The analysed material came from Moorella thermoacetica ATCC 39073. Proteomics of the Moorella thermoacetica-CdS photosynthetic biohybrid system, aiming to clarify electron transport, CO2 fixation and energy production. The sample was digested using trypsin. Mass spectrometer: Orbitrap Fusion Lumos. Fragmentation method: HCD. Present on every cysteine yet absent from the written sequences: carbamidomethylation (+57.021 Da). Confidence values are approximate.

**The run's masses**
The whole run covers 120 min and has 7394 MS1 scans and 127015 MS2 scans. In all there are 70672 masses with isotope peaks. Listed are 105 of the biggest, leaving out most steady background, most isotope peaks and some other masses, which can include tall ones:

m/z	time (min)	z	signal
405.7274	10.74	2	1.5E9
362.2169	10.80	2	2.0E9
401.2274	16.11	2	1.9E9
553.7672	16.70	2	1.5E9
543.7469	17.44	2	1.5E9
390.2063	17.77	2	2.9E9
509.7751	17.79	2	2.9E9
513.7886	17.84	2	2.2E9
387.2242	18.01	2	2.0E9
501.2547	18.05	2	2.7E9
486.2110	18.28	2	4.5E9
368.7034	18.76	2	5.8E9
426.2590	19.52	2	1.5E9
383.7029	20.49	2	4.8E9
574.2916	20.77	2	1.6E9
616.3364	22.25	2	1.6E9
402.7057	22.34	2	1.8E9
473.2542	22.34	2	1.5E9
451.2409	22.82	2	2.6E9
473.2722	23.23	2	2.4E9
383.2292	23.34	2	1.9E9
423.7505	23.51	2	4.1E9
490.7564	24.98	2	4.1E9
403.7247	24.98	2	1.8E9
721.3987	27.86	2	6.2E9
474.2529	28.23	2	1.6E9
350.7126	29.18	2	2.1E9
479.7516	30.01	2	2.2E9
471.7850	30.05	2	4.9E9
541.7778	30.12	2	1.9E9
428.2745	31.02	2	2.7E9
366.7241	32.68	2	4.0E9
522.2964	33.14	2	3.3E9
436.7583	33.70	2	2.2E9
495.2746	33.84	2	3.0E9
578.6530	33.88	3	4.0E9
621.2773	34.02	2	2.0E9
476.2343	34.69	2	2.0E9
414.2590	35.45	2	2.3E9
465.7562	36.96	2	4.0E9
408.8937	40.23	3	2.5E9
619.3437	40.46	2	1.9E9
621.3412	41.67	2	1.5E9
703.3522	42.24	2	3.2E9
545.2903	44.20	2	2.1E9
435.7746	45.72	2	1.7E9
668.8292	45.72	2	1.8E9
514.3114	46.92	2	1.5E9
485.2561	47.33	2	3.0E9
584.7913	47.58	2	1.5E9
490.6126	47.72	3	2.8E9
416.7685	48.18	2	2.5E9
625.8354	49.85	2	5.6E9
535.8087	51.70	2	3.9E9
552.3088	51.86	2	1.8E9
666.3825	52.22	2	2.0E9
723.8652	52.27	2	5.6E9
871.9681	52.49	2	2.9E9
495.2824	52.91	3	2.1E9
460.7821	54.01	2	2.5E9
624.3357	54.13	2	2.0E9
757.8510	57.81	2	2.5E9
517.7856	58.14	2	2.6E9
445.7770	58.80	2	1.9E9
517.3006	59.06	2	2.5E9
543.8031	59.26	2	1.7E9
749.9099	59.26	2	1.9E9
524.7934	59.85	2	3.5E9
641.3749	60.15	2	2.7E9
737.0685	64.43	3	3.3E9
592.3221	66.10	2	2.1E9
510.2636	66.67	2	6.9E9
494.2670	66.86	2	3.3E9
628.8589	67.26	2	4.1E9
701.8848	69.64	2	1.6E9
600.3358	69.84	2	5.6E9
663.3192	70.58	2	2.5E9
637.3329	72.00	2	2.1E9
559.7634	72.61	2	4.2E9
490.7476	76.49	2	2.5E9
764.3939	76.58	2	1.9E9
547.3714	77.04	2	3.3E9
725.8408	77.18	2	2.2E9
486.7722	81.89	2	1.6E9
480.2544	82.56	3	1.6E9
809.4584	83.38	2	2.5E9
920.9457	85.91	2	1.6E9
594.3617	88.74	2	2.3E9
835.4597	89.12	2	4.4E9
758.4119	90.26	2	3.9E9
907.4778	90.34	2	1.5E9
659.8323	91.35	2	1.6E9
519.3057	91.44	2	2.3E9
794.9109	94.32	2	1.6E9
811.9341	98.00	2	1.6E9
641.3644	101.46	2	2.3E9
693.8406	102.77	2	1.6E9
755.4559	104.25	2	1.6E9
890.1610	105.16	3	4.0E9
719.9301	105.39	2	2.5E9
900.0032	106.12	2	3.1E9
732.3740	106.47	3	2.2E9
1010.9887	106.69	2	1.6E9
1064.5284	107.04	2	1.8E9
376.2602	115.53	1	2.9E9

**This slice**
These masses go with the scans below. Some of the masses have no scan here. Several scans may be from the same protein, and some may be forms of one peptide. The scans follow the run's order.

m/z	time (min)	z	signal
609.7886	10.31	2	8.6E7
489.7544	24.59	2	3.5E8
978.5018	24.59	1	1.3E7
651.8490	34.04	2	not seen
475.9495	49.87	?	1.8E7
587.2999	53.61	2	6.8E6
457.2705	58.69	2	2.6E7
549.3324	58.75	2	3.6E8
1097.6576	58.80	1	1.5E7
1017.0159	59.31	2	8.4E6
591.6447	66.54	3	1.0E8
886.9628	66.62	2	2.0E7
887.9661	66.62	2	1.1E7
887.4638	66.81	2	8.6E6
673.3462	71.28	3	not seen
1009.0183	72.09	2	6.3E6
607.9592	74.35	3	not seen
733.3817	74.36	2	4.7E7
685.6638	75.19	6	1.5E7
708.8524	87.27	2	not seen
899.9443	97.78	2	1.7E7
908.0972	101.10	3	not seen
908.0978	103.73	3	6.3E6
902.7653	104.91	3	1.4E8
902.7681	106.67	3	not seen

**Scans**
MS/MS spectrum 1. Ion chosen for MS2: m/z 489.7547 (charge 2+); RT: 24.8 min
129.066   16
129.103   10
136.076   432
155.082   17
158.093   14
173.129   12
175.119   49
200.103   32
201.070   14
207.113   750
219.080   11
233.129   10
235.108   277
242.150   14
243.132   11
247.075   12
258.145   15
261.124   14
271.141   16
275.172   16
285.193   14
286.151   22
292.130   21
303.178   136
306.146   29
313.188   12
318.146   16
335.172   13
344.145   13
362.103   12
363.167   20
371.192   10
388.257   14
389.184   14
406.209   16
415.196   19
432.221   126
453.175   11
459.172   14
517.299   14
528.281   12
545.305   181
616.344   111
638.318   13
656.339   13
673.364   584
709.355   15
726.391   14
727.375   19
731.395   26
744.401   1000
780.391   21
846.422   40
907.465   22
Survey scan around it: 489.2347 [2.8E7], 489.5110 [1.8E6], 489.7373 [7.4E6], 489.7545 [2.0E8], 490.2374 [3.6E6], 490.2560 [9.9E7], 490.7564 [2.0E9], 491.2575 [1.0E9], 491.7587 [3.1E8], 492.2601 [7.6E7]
Ion assignments: y1 +R at 175.119; y3 +GA at 303.178; y4 +E at 432.221; y5 +L at 545.305; y6 +A at 616.344; y7 +G at 673.364; y8 +A at 744.401; y9 +Y at 907.465; b2 +AY at 235.108; b3 +A at 306.146; b4 +G at 363.167; y1-NH3 at 158.093; y3-NH3 at 286.151; y4-NH3 at 415.196; y5-NH3 at 528.281; y7-NH3 at 656.339; y8-H2O at 726.391; y8-NH3 at 727.375; a2 at 207.113; a4 at 335.172; internal AG at 129.066; internal AGA at 200.103; internal GAL at 242.150; internal LE at 243.132; internal YAG at 292.130; internal AGAL at 313.188; internal GALE at 371.192; imm Y at 136.076
Ranking:
1. AYAGALEGAR (99%)
From: Phosphoglycerate kinase (pgk, Q2RLU1)
Looks chimeric with: MDDVELQK/2 at m/z 489.23, with b2 at 247.075; y2 at 275.172; b3 at 362.103; y3 at 388.257; y4 at 517.299; y6 at 731.395; y7 at 846.422

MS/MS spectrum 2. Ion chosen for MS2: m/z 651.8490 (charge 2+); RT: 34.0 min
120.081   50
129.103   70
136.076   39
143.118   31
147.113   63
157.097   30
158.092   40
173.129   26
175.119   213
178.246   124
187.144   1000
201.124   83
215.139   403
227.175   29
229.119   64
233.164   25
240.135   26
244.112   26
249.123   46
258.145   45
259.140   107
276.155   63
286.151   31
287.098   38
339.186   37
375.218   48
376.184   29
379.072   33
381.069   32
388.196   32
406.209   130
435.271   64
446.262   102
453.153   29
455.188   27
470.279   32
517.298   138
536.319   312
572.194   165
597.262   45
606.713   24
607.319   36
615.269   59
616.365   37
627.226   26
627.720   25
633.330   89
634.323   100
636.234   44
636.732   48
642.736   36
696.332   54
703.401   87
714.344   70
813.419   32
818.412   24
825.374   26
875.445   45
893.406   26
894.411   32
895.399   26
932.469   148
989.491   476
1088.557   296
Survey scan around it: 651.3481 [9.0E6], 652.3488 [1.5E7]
Ion assignments: y1 +K at 147.113; y2 +E at 276.155; y3 +V at 375.218; y4 +A at 446.262; y5 +A at 517.298; y6 +V at 616.365; y7 +S at 703.401; y9 +GD at 875.445; y10 +G at 932.469; y11 +G at 989.491; y12 +V at 1088.557; b2 +TI at 215.139; y1-H2O at 129.103; y2-H2O at 258.145; a2 at 187.144; internal VG at 157.097; internal VE-CO at 201.124; internal VE at 229.119; internal GGGD at 287.098
Ranking:
1. TIVGGGDSVAAVEK (99%)
From: Phosphoglycerate kinase (pgk, Q2RLU1)

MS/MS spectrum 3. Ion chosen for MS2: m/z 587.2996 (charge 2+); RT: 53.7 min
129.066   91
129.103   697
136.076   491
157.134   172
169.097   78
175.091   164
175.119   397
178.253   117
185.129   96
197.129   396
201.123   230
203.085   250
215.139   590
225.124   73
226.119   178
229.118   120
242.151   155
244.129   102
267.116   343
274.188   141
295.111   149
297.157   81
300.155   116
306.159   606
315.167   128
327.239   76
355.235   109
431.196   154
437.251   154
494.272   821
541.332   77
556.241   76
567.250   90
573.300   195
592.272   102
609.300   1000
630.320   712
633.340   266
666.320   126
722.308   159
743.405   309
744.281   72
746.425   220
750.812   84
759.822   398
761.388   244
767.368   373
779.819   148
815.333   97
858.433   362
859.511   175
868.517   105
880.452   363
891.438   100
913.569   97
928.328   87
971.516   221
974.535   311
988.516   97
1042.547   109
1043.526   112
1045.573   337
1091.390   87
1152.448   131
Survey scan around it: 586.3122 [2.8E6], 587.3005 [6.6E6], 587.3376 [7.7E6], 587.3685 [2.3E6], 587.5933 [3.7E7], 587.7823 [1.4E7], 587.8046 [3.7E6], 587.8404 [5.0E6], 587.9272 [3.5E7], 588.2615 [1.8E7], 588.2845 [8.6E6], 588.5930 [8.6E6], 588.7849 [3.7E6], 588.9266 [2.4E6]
Ion assignments: y1 +R at 175.119; y5 at 573.300; y6 +G at 630.320; y7 +I at 743.405; y8 +D at 858.433; y9 +L at 971.516; y10 +A at 1042.547; b2 +MA at 203.085; b4 +LD at 431.196; a2 at 175.091
Ranking:
1. MALDIGPETAR (99%)
From: Phosphoglycerate kinase (pgk, Q2RLU1)

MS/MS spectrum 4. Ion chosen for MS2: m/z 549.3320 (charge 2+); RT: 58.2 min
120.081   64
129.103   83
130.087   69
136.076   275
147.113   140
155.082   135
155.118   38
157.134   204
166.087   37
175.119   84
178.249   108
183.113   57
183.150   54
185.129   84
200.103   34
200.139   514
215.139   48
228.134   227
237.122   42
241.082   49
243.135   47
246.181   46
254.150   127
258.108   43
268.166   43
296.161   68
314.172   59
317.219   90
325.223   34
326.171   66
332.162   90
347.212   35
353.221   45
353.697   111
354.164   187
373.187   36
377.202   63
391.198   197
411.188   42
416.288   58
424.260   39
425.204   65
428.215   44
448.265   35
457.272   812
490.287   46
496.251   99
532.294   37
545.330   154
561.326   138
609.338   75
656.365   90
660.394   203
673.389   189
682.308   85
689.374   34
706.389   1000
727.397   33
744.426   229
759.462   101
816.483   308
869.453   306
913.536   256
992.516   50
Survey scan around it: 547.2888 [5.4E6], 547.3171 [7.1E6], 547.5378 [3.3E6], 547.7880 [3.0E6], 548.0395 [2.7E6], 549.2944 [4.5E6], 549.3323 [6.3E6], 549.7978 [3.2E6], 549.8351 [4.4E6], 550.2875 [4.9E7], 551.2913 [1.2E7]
Ion assignments: y1 +K at 147.113; y3 +TE at 377.202; y4 +L at 490.287; y5 +A at 561.326; y6 +V at 660.394; y7 +V at 759.462; y8 +G at 816.483; y9 +P at 913.536; y9²⁺ at 457.272; b2 +AL at 185.129; y1-H2O at 129.103; y1-NH3 at 130.087; y9-H2O²⁺ at 448.265; a2 at 157.134; internal PGV at 254.150; internal LPG at 268.166; internal PGVV at 353.221
Ranking:
1. ALPGVVALTEK (99%)
From: Phosphoglycerate kinase (pgk, Q2RLU1)
Looks chimeric with: NLYPLTYGR/2 at m/z 548.79, with y1 at 175.119; b2 at 228.134; b3 at 391.198; y4 at 496.251; y5 at 609.338; y6 at 706.389; y7 at 869.453

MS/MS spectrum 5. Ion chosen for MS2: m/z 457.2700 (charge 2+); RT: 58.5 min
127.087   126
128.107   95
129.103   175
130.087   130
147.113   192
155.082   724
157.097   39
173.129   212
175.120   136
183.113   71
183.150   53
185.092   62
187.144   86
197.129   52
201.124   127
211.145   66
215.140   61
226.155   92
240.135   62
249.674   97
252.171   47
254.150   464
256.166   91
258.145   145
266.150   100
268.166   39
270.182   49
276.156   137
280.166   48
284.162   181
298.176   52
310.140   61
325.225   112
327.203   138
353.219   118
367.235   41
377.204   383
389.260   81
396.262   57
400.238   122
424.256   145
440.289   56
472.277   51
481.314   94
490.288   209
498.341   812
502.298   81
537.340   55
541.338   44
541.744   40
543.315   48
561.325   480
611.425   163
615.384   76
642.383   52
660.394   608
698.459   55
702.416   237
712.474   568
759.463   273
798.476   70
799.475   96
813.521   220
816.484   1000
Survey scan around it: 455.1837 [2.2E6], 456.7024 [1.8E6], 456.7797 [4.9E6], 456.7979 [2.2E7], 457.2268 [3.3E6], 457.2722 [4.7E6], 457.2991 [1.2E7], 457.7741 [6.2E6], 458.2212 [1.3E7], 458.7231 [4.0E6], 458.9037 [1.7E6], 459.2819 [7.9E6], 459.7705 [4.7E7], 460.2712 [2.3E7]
Compared with scan 4, the neutral mass is about 184.12 Da lighter. Shared peaks include scan 4's y1, y3, y4, y5, y6, y7 and y8.
Ion assignments: y1 +K at 147.113; y2 +E at 276.156; y3 +T at 377.204; y4 +L at 490.288; y5 +A at 561.325; y6 +V at 660.394; y7 +V at 759.463; y8 +G at 816.484; b2 +PG at 155.082; b3 +V at 254.150; b4 +V at 353.219; b5 +A at 424.256; b6 +L at 537.340; y1-H2O at 129.103; y1-NH3 at 130.087; y2-H2O at 258.145; y4-H2O at 472.277; y5-H2O at 543.315; y6-H2O at 642.383; y8-H2O at 798.476; a2 at 127.087; a3 at 226.155; a4 at 325.225; a5 at 396.262; internal GV at 157.097; internal LT-CO at 187.144; internal LT-H2O at 197.129; internal LT at 215.140; internal GVV at 256.166; internal VVA at 270.182; internal GVVA at 327.203
Ranking:
1. PGVVALTEK (99%)
From: Phosphoglycerate kinase (pgk, Q2RLU1)

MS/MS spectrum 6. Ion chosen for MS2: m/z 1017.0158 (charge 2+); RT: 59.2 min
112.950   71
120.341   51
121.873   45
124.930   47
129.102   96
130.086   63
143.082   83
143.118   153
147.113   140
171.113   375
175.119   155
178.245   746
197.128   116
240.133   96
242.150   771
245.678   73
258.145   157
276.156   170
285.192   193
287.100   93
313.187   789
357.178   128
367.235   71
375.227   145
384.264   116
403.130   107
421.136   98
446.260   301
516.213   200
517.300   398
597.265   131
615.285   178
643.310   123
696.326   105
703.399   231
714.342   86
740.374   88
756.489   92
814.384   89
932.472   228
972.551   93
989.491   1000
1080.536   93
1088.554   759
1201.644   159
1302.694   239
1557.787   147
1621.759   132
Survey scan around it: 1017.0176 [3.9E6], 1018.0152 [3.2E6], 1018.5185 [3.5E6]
Compared with scan 2, the neutral mass is about 730.33 Da heavier. The peaks in common include scan 2's y2, y3, y4, y5, y7, y10, y11 and y12.
Ion assignments: y1 +K at 147.113; y2 +E at 276.156; y3 +V at 375.227; y4 +A at 446.260; y5 +A at 517.300; y7 +SV at 703.399; y10 +GGD at 932.472; y11 +G at 989.491; y12 +V at 1088.554; y13 +I at 1201.644; y14 +T at 1302.694; y17 +DGM[Oxidation] at 1621.759; b2 +AV at 171.113; b3 +A at 242.150; b4 +A at 313.187; y1-H2O at 129.102; y1-NH3 at 130.086; y2-H2O at 258.145; y17-CH4SO at 1557.787; b9-H2O at 814.384; a2 at 143.118; a4 at 285.192; internal AA at 143.082; internal GGGD at 287.100; internal AAVD at 357.178; internal DGM[Oxidation]T at 421.136
Ranking:
1. AVAAVDGM[Oxidation]TIVGGGDSVAAVEK (99%)
From: Phosphoglycerate kinase (pgk, Q2RLU1)

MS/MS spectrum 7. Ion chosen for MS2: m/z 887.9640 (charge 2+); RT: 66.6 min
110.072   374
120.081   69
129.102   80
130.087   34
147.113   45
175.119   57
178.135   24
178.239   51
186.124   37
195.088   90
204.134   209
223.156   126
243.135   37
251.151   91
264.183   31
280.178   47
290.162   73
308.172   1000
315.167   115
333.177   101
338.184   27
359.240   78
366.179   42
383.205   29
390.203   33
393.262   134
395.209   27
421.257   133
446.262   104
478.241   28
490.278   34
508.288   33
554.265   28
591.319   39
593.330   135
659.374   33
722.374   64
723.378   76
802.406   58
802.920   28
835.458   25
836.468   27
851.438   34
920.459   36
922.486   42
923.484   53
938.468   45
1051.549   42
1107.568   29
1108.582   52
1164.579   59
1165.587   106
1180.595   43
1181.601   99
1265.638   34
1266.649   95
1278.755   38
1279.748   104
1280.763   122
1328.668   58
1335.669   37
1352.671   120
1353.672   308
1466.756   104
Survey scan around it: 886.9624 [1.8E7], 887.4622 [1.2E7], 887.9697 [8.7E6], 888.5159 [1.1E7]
Ion assignments: y1 +K at 147.113; y2 +G at 204.134; y3 +E at 333.177; y4 +L at 446.262; y5 +F at 593.330; y6 +E at 722.374; y7 +L at 835.458; y8 +S at 922.486; y11 +GGA at 1107.568; y13 +TG at 1265.638; y14 +S at 1352.671; b3 +IGH at 308.172; b4 +I at 421.257; b5 +S at 508.288; b8 +TGG at 723.378; b10 +GA at 851.438; b11 +S at 938.468; b12 +L at 1051.549; b13 +E at 1180.595; y1-H2O at 129.102; y1-NH3 at 130.087; y2-H2O at 186.124; y3-H2O at 315.167; b3-H2O at 290.162; b5-H2O at 490.278; b11-H2O at 920.459; a3 at 280.178; a4 at 393.262; internal GH at 195.088; internal HI-CO at 223.156; internal LE at 243.135; internal HI at 251.151; internal HIS at 338.184; internal LEF at 390.203; imm H at 110.072; imm F at 120.081; y7 isotope at 836.468; y8 isotope at 923.484; b13 isotope at 1181.601; y13 isotope at 1266.649; y14 isotope at 1353.672
Ranking:
1. IGHISTGGGASLEFLEGK isolated at M+2 (99%)
From: Phosphoglycerate kinase (pgk, Q2RLU1)

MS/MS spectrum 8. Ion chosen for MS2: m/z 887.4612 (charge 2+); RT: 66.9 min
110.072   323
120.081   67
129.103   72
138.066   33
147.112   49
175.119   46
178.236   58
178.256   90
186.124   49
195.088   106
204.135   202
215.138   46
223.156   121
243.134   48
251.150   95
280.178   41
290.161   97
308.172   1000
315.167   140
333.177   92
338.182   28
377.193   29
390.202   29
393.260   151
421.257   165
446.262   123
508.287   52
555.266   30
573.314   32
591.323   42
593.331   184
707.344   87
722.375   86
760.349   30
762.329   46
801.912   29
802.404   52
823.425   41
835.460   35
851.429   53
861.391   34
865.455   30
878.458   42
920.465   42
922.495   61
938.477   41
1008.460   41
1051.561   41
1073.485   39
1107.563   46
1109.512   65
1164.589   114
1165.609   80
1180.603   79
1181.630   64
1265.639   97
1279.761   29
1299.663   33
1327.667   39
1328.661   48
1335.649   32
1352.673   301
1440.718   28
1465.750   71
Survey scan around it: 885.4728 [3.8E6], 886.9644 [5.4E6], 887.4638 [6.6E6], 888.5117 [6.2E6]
Ion assignments: y1 +K at 147.112; y2 +G at 204.135; y3 +E at 333.177; y4 +L at 446.262; y5 +F at 593.331; y6 +E at 722.375; y7 +L at 835.460; y8 +S at 922.495; y11 +GGA at 1107.563; y12 +G at 1164.589; y13 +T at 1265.639; y14 +S at 1352.673; y15 +I at 1465.750; y16²⁺ +H at 801.912; b3 +IGH at 308.172; b4 +I at 421.257; b5 +S at 508.287; b10 at 851.429; b11 +S at 938.477; b12 +L at 1051.561; b13 +E at 1180.603; b14 +F at 1327.667; y1-H2O at 129.103; y2-H2O at 186.124; y3-H2O at 315.167; y14-NH3 at 1335.649; b3-H2O at 290.161; b6-H2O at 591.323; b11-H2O at 920.465; a3 at 280.178; a4 at 393.260; precursor-NH3²⁺ at 878.458; internal GH at 195.088; internal LE-CO at 215.138; internal HI-CO at 223.156; internal LE at 243.134; internal HI at 251.150; internal HIS at 338.182; internal LEF at 390.202; imm H at 110.072; imm F at 120.081; b14 isotope at 1328.661
Ranking:
1. IGHISTGGGASLEFLEGK isolated at M+1 (99%)
From: Phosphoglycerate kinase (pgk, Q2RLU1)

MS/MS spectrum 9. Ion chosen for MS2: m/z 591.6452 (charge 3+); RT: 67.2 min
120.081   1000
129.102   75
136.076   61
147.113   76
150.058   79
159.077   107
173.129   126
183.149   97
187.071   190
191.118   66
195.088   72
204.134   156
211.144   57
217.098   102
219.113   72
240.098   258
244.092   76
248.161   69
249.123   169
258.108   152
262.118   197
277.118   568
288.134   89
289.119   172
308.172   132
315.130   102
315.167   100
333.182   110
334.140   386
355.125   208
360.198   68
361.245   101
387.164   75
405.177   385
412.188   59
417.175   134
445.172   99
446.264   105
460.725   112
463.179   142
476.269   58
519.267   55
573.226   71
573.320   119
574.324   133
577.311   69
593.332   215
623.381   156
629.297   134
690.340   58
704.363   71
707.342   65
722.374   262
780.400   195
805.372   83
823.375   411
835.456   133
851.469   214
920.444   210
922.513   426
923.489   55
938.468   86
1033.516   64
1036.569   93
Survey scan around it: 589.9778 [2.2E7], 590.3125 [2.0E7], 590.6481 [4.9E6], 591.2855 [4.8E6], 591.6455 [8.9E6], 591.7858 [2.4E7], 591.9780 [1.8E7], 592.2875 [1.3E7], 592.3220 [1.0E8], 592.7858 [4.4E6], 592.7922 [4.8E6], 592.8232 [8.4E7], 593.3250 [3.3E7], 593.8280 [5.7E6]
Ion assignments: y1 +K at 147.113; y2 +G at 204.134; y4 +LE at 446.264; y5 +F at 593.332; y6 +E at 722.374; y7 +L at 835.456; b3 +IGH at 308.172; b9 at 780.400; b11 +AS at 938.468; y1-H2O at 129.102; y3-H2O at 315.167; y6-H2O at 704.363; y10-NH3 at 1033.516; imm F at 120.081
Ranking:
1. IGHISTGGGASLEFLEGK (99%)
From: Phosphoglycerate kinase (pgk, Q2RLU1)

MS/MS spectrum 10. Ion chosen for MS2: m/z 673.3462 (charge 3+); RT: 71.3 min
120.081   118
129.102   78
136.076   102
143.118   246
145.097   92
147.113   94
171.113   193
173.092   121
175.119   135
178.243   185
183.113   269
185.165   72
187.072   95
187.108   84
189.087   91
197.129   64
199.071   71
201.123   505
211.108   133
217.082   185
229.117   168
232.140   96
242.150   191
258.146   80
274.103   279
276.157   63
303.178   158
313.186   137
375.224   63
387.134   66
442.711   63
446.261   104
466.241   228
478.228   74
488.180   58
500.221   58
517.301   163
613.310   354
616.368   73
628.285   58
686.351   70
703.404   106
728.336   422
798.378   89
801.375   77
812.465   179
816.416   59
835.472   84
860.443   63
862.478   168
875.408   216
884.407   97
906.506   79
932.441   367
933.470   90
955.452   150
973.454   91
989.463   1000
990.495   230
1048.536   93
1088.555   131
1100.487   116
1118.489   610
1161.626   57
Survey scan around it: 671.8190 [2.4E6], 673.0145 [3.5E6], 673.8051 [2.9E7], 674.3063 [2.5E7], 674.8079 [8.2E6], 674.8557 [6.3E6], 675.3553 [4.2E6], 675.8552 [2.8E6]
Ion assignments: y1 +K at 147.113; y2 +E at 276.157; y3 +V at 375.224; y4 +A at 446.261; y5 +A at 517.301; y6 +V at 616.368; y7 +S at 703.404; y12 at 1088.555; b2 +AV at 171.113; b3 +A at 242.150; b4 +A at 313.186; y1-H2O at 129.102; y2-H2O at 258.146; b9-H2O at 798.378; a2 at 143.118
Ranking:
1. AVAAVDGMTIVGGGDSVAAVEK isolated at M+1 (99%)
From: Phosphoglycerate kinase (pgk, Q2RLU1)

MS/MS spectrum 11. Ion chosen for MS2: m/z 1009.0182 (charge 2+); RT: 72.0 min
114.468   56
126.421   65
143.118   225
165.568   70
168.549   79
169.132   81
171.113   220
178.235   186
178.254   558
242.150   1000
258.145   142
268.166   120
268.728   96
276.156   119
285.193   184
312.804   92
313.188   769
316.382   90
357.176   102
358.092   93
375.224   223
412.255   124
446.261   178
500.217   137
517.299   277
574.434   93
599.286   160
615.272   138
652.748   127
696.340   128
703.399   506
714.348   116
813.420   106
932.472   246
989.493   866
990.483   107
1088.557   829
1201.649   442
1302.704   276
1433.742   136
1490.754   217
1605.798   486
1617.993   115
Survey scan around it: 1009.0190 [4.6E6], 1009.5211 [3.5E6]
Against scan 6, this peptide measures about 16.00 Da lighter. Shared peaks include scan 6's y4, y5, y7, y10, y11, y12, y13 and y14.
Ion assignments: y2 +EK at 276.156; y3 +V at 375.224; y4 +A at 446.261; y5 +A at 517.299; y7 +SV at 703.399; y10 +GGD at 932.472; y11 +G at 989.493; y12 +V at 1088.557; y13 +I at 1201.649; y14 +T at 1302.704; y15 +M at 1433.742; y16 +G at 1490.754; b2 +AV at 171.113; b3 +A at 242.150; b4 +A at 313.188; b5 +V at 412.255; y2-H2O at 258.145; a2 at 143.118; a4 at 285.193; internal AAVD at 357.176
Ranking:
1. AVAAVDGMTIVGGGDSVAAVEK (99%)
From: Phosphoglycerate kinase (pgk, Q2RLU1)

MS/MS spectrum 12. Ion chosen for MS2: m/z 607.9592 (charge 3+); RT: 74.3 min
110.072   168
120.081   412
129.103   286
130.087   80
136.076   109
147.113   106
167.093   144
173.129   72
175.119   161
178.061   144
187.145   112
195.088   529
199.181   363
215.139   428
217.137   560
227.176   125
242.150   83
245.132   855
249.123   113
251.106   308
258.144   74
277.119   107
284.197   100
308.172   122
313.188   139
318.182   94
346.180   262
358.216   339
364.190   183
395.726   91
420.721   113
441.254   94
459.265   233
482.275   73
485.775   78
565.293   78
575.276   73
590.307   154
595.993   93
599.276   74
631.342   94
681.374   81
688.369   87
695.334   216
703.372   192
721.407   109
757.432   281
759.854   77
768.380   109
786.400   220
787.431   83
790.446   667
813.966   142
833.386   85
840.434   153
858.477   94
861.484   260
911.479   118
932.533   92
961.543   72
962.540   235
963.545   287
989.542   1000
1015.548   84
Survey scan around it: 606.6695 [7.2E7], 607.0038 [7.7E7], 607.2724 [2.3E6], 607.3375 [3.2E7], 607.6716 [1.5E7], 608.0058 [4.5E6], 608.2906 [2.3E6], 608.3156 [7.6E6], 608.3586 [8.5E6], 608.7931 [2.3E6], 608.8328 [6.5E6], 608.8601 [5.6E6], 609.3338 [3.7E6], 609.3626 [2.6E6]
Ion assignments: y1 +R at 175.119; y7 at 703.372; y8 +H at 840.434; y8²⁺ at 420.721; y9 +A at 911.479; y11²⁺ +AF at 565.293; y13²⁺ +ME at 695.334; y14²⁺ +E at 759.854; y15²⁺ +F at 833.386; a2 at 129.103; imm H at 110.072; imm F at 120.081
Ranking:
1. GVFEMEAFAHGTEAVAR (95%)
From: Phosphoglycerate kinase (pgk, Q2RLU1)

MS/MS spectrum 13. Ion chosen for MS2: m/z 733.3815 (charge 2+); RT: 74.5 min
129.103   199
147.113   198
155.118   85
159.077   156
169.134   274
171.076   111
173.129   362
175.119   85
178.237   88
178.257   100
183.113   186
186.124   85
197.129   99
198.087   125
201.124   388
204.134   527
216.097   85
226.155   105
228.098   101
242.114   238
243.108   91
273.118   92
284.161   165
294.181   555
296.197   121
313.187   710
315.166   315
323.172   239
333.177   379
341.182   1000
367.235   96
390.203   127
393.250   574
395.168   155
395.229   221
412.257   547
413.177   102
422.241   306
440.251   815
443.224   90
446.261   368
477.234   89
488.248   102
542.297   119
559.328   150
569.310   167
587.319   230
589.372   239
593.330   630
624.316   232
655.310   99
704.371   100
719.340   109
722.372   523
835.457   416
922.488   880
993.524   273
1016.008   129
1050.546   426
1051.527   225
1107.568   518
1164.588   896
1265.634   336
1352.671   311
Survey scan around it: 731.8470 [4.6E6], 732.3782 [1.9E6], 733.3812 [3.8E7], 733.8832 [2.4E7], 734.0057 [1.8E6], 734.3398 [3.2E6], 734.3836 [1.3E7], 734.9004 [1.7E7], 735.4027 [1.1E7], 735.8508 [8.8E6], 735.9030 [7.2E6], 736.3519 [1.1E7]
Relative to scan 9, the neutral mass is about 307.17 Da lighter. Recurring here: that scan's y1, y2, y4, y5, y6 and y7.
Ion assignments: y1 +K at 147.113; y2 +G at 204.134; y3 +E at 333.177; y4 +L at 446.261; y5 +F at 593.330; y6 +E at 722.372; y7 +L at 835.457; y8 +S at 922.488; y9 +A at 993.524; y10 +G at 1050.546; y11 +G at 1107.568; y12 +G at 1164.588; y13 +T at 1265.634; y14 +S at 1352.671; b2 +IS at 201.124; y1-H2O at 129.103; y2-H2O at 186.124; y3-H2O at 315.166; y13-H2O²⁺ at 624.316; b2-H2O at 183.113; b3-H2O at 284.161; b4-H2O at 341.182; a2 at 173.129; internal TG at 159.077; internal TGG-H2O at 198.087; internal TGG at 216.097; internal GGGA at 243.108; internal TGGG at 273.118; internal LEF at 390.203; internal SLEF at 477.234
Ranking:
1. ISTGGGASLEFLEGK (99%)
From: Phosphoglycerate kinase (pgk, Q2RLU1)

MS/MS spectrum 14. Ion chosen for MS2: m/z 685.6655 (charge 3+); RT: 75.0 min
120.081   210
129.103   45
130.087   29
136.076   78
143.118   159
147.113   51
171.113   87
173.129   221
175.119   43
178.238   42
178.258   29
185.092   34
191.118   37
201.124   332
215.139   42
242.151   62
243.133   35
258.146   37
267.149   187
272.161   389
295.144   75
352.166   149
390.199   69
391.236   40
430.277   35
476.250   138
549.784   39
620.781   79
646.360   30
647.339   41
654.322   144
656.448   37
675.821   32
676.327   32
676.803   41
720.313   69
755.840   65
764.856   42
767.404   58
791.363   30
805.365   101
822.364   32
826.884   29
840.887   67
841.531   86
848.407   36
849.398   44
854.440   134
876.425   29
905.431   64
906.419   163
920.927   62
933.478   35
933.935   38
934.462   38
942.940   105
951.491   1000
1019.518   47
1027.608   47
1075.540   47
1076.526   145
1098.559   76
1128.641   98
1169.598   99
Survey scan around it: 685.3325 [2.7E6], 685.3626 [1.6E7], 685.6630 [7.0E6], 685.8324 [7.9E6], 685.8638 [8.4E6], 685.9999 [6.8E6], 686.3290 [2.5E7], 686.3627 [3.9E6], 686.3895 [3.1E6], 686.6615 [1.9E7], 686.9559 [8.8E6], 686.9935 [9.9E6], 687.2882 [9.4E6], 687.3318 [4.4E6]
Ion assignments: none
Ranking: none found

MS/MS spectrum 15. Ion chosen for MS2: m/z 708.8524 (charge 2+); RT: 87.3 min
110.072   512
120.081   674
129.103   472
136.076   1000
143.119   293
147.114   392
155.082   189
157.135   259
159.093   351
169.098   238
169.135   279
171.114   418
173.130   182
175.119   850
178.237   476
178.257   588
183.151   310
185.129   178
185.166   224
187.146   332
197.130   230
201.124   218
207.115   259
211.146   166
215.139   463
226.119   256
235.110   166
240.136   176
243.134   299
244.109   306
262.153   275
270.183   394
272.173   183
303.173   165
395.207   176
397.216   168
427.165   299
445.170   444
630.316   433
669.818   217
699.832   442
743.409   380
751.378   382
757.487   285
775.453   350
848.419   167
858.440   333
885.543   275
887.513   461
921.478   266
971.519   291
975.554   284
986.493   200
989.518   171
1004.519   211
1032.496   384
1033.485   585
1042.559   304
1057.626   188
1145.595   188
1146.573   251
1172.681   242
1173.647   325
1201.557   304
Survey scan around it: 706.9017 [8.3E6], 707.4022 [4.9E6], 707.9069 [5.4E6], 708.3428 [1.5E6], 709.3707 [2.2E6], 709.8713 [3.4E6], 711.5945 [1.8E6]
Against scan 3, this peptide measures about 243.11 Da heavier. Shared peaks include scan 3's y1, y7, y8, y9 and y10.
Ion assignments: y1 +R at 175.119; y7 at 743.409; y8 +D at 858.440; y9 +L at 971.519; y10 +A at 1042.559; b2 +GW at 244.109; imm W at 159.093
Ranking:
1. GWMALDIGPETAR (95%)
From: Phosphoglycerate kinase (pgk, Q2RLU1)

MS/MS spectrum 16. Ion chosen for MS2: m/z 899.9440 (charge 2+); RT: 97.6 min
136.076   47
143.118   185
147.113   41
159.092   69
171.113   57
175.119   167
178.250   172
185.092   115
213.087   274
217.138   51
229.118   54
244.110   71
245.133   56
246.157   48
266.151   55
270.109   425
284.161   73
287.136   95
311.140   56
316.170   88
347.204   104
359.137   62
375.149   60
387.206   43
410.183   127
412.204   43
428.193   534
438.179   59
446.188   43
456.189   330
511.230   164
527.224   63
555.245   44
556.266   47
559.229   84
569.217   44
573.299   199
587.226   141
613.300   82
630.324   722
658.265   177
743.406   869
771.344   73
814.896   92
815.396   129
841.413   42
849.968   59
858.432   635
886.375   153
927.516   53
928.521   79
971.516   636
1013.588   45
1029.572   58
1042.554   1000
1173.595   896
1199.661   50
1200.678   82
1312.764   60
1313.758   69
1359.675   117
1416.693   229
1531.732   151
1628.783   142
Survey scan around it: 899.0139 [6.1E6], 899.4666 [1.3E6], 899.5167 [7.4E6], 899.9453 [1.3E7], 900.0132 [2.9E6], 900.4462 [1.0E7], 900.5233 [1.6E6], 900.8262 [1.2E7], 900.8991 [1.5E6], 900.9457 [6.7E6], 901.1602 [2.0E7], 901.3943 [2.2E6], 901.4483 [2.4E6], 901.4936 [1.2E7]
Against scan 15, the neutral mass is about 382.18 Da heavier. Recurring here: that scan's y1, y7, y8, y9 and y10.
Ion assignments: y1 +R at 175.119; y2 +A at 246.157; y3 +T at 347.204; y5 +PE at 573.299; y6 +G at 630.324; y7 +I at 743.406; y8 +D at 858.432; y9 +L at 971.516; y10 +A at 1042.554; y11 +M at 1173.595; y12 +W at 1359.675; y13 +G at 1416.693; y14 +D at 1531.732; y15 +P at 1628.783; y15²⁺ at 814.896; b2 +AV at 171.113; y6-NH3 at 613.300; y8-NH3 at 841.413; a2 at 143.118; internal PD-CO at 185.092; internal PD at 213.087; internal LD at 229.118; internal GW at 244.110; internal PDG at 270.109; internal MAL at 316.170; internal DGW at 359.137; internal GWM at 375.149; internal GWMA at 446.188; internal PDGW at 456.189; internal PDGWM at 587.226; internal PDGWMA at 658.265; imm W at 159.092; y15²⁺ isotope at 815.396
Ranking:
1. AVPDGWMALDIGPETAR (99%)
From: Phosphoglycerate kinase (pgk, Q2RLU1)

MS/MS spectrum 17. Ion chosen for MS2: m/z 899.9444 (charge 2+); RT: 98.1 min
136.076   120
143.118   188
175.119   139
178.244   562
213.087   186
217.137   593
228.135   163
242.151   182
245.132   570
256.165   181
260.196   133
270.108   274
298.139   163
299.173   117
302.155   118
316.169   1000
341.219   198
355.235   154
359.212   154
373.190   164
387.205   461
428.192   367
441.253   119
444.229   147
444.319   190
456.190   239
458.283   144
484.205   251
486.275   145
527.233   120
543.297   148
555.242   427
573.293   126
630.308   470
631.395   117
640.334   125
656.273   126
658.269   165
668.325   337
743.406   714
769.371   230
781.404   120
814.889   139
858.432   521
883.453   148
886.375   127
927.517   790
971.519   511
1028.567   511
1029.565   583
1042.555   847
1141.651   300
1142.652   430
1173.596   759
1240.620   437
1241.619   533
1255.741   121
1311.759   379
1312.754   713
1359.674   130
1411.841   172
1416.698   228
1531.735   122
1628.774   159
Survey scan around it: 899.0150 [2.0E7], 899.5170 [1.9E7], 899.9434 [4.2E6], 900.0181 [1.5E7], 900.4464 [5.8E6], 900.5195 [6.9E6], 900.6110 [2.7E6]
The same precursor as scan 16 and at about the same time. Recurring here: scan 16's y9, y10, y11, y12, y13, y14, y15 and y15²⁺.
Ion assignments: y1 +R at 175.119; y7 at 743.406; y8 +D at 858.432; y9 +L at 971.519; y10 +A at 1042.555; y11 +M at 1173.596; y12 +W at 1359.674; y13 +G at 1416.698; y14 +D at 1531.735; y15 +P at 1628.774; y15²⁺ at 814.889; a2 at 143.118; internal PDG at 270.108; internal MAL at 316.169; internal PDGW at 456.190; internal PDGWMA at 658.269
Ranking:
1. AVPDGWMALDIGPETAR (99%)
From: Phosphoglycerate kinase (pgk, Q2RLU1)

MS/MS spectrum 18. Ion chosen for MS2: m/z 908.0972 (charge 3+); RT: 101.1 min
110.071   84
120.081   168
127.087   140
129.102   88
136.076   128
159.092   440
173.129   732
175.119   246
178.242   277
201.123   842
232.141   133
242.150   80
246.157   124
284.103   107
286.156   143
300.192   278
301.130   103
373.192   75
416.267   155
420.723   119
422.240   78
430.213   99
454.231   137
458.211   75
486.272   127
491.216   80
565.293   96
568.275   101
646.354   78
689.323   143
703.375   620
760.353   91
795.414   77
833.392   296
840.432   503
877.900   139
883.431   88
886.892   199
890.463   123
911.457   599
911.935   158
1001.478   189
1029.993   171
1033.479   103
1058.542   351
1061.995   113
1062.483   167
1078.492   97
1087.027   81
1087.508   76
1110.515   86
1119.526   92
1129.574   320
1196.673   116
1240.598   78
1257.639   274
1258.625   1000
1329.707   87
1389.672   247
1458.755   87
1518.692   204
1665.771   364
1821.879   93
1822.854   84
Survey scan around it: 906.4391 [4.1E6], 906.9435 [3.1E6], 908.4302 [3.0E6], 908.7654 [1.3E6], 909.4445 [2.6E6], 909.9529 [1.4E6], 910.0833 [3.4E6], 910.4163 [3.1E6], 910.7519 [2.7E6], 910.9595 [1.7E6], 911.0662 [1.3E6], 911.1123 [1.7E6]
Against scan 12, this peptide measures about 900.41 Da heavier. The peaks in common include that scan's y1, y7, y8, y8²⁺, y11²⁺ and y15²⁺.
Ion assignments: y1 +R at 175.119; y2 +A at 246.157; y4 +AV at 416.267; y6 +TE at 646.354; y7 +G at 703.375; y8 +H at 840.432; y8²⁺ at 420.723; y10 +FA at 1058.542; y11 +A at 1129.574; y11²⁺ at 565.293; y12 +E at 1258.625; y13 +M at 1389.672; y14 +E at 1518.692; y15 +F at 1665.771; y15²⁺ at 833.392; y17 +GV at 1821.879; y19²⁺ +PM[Oxidation] at 1033.479; y20²⁺ +G at 1061.995; b2 +TV at 201.123; b3 +V at 300.192; b4 +W at 486.272; y12-H2O at 1240.598; y19-CH4SO²⁺ at 1001.478; y20-CH4SO²⁺ at 1029.993; y21-NH3²⁺ at 1110.515; a2 at 173.129; internal AVA at 242.150; internal VW at 286.156; internal WN at 301.130; imm H at 110.071; imm F at 120.081; imm W at 159.092
Ranking:
1. TVVWNGPM[Oxidation]GVFEMEAFAHGTEAVAR (99%)
From: Phosphoglycerate kinase (pgk, Q2RLU1)

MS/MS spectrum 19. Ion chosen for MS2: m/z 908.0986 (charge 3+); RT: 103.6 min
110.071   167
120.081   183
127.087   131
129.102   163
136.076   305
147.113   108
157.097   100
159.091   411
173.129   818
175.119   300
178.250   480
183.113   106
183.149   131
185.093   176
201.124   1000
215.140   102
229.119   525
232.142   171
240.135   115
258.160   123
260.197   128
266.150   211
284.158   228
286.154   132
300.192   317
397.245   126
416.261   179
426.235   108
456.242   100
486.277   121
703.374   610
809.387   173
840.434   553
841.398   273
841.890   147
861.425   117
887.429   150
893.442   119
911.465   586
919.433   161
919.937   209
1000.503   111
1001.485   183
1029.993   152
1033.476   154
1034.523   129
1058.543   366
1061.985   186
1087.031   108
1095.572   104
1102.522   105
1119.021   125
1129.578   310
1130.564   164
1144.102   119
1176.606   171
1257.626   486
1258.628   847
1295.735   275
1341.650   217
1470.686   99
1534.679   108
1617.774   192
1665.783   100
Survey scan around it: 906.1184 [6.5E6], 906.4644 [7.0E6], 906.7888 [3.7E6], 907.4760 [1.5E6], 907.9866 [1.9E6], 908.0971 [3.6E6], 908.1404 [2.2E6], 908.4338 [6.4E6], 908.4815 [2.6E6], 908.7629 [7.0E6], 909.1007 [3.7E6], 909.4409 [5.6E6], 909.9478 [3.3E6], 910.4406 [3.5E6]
The same precursor as scan 18, but 2 min later. A modification may sit on another residue here, which would move the fragments between the two sites. The peaks in common include scan 18's y4, y7, y8, y10, y11, y12, y19²⁺ and y20²⁺.
Ion assignments: y1 +R at 175.119; y4 +AVA at 416.261; y7 +GTE at 703.374; y8 +H at 840.434; y9 +A at 911.465; y9²⁺ at 456.242; y10 +F at 1058.543; y11 +A at 1129.578; y12 +E at 1258.628; y14 +EM[Oxidation] at 1534.679; y15²⁺ +F at 841.398; y17²⁺ +GV at 919.433; y19²⁺ +PM at 1033.476; y20²⁺ +G at 1061.985; y21²⁺ +N at 1119.021; b2 +TV at 201.124; b3 +V at 300.192; b4 +W at 486.277; y9-H2O at 893.442; y13-CH4SO at 1341.650; y15-CH4SO at 1617.774; y15-CH4SO²⁺ at 809.387; y17-CH4SO²⁺ at 887.429; y19-CH4SO²⁺ at 1001.485; y20-CH4SO²⁺ at 1029.993; b2-H2O at 183.113; a2 at 173.129; internal GV-CO at 129.102; internal GV at 157.097; internal VW-CO at 258.160; internal VW at 286.154; imm H at 110.071; imm F at 120.081; imm W at 159.091; y17²⁺ isotope at 919.937
Ranking:
1. TVVWNGPMGVFEM[Oxidation]EAFAHGTEAVAR (98%)
From: Phosphoglycerate kinase (pgk, Q2RLU1)

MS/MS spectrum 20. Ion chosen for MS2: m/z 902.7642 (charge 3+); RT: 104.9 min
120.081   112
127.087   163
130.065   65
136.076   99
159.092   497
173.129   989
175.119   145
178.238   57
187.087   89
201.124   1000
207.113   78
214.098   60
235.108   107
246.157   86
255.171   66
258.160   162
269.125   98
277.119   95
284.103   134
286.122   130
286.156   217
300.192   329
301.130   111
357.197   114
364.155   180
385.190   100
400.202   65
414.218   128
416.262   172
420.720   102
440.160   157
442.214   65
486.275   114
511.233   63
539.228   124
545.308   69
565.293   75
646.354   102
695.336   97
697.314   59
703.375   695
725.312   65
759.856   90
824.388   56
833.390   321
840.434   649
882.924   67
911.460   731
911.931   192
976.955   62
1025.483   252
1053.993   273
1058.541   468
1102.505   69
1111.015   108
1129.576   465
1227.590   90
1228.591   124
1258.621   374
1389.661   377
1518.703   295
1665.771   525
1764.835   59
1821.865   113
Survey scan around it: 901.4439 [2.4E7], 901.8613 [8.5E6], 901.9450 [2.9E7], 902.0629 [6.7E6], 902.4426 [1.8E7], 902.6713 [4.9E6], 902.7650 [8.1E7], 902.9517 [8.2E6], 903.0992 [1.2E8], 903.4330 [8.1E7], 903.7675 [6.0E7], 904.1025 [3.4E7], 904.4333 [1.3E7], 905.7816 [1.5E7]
Compared with scan 18, this peptide measures about 16.00 Da lighter. Shared peaks include scan 18's y11, y11²⁺, y12, y13, y14, y15, y15²⁺ and y17. Shifted by that mass, divided by the ion's charge: scan 18's y19²⁺ to 1025.483, y20²⁺ to 1053.993.
Ion assignments: y1 +R at 175.119; y2 +A at 246.157; y4 +AV at 416.262; y5 +E at 545.308; y6 +T at 646.354; y7 +G at 703.375; y8 +H at 840.434; y8²⁺ at 420.720; y10 +FA at 1058.541; y11 +A at 1129.576; y11²⁺ at 565.293; y12 +E at 1258.621; y13 +M at 1389.661; y13²⁺ at 695.336; y14 +E at 1518.703; y14²⁺ at 759.856; y15 +F at 1665.771; y15²⁺ at 833.390; y16 +V at 1764.835; y16²⁺ at 882.924; y17 +G at 1821.865; y18²⁺ +M at 976.955; y19²⁺ +P at 1025.483; y20²⁺ +G at 1053.993; y21²⁺ +N at 1111.015; b2 +TV at 201.124; b3 +V at 300.192; b4 +W at 486.275; y15-H2O²⁺ at 824.388; y21-NH3²⁺ at 1102.505; a2 at 173.129; internal VW-CO at 258.160; internal NGP at 269.125; internal FE at 277.119; internal GPM at 286.122; internal VW at 286.156; internal WN at 301.130; internal PMGV at 385.190; internal VWN at 400.202; imm F at 120.081; imm W at 159.092
Ranking:
1. TVVWNGPMGVFEMEAFAHGTEAVAR (99%)
From: Phosphoglycerate kinase (pgk, Q2RLU1)

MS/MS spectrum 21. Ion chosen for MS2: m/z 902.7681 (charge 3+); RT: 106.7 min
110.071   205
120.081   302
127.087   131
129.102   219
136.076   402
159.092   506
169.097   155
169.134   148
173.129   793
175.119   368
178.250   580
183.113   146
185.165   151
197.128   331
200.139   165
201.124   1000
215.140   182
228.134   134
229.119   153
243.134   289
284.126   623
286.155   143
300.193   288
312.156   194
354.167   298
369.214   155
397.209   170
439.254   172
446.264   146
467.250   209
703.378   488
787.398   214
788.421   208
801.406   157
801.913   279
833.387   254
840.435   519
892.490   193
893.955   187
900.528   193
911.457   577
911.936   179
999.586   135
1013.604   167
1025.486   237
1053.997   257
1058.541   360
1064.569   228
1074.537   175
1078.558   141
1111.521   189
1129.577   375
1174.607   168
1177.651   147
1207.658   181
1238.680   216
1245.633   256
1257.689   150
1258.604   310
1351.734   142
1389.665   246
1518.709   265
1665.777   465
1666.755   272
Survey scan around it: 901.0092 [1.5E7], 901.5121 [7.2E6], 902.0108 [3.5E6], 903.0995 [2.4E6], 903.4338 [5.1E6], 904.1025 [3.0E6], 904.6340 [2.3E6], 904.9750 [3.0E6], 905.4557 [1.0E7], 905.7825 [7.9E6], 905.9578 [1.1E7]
Same precursor as scan 20, but 2 min later. The peaks in common include that scan's y11, y12, y13, y14, y15, y15²⁺, y19²⁺ and y20²⁺.
Ion assignments: y1 +R at 175.119; y7 at 703.378; y8 +H at 840.435; y10 +FA at 1058.541; y11 +A at 1129.577; y12 +E at 1258.604; y13 +M at 1389.665; y14 +E at 1518.709; y15 +F at 1665.777; y15²⁺ at 833.387; y19²⁺ at 1025.486; y20²⁺ +G at 1053.997; b2 +TV at 201.124; b3 +V at 300.193; b2-H2O at 183.113; a2 at 173.129; internal VW at 286.155; imm H at 110.071; imm F at 120.081; imm W at 159.092
Ranking:
1. TVVWNGPMGVFEMEAFAHGTEAVAR (99%)
From: Phosphoglycerate kinase (pgk, Q2RLU1)

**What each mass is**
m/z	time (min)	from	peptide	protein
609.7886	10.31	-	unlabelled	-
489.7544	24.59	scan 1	AYAGALEGAR	pgk
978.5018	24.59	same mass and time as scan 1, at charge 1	AYAGALEGAR	pgk
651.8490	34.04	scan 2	TIVGGGDSVAAVEK	pgk
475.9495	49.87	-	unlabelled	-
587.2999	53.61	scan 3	MALDIGPETAR	pgk
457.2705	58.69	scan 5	PGVVALTEK	pgk
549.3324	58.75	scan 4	ALPGVVALTEK	pgk
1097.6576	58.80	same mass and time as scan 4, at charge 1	ALPGVVALTEK	pgk
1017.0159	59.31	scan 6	AVAAVDGM[Oxidation]TIVGGGDSVAAVEK	pgk
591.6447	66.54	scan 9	IGHISTGGGASLEFLEGK	pgk
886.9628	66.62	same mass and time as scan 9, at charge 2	IGHISTGGGASLEFLEGK	pgk
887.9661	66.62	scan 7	IGHISTGGGASLEFLEGK isolated at M+2	pgk
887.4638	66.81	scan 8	IGHISTGGGASLEFLEGK isolated at M+1	pgk
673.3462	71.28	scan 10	AVAAVDGMTIVGGGDSVAAVEK isolated at M+1	pgk
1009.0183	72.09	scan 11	AVAAVDGMTIVGGGDSVAAVEK	pgk
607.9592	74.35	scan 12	GVFEMEAFAHGTEAVAR	pgk
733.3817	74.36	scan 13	ISTGGGASLEFLEGK	pgk
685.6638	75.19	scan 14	unlabelled	-
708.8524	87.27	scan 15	GWMALDIGPETAR	pgk
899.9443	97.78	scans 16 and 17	AVPDGWMALDIGPETAR	pgk
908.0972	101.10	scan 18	TVVWNGPM[Oxidation]GVFEMEAFAHGTEAVAR	pgk
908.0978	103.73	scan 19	TVVWNGPMGVFEM[Oxidation]EAFAHGTEAVAR	pgk
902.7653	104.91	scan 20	TVVWNGPMGVFEMEAFAHGTEAVAR	pgk
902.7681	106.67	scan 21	TVVWNGPMGVFEMEAFAHGTEAVAR	pgk

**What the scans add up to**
- Scans 1, 2, 3, 4, 5, 6, 7, 8, 9, 10, 11, 12, 13, 15, 16, 17, 18, 19, 20 and 21: 12 peptides of Phosphoglycerate kinase (pgk, Q2RLU1). These scans cover residues 285-358 and 365-393 of its 393 residues.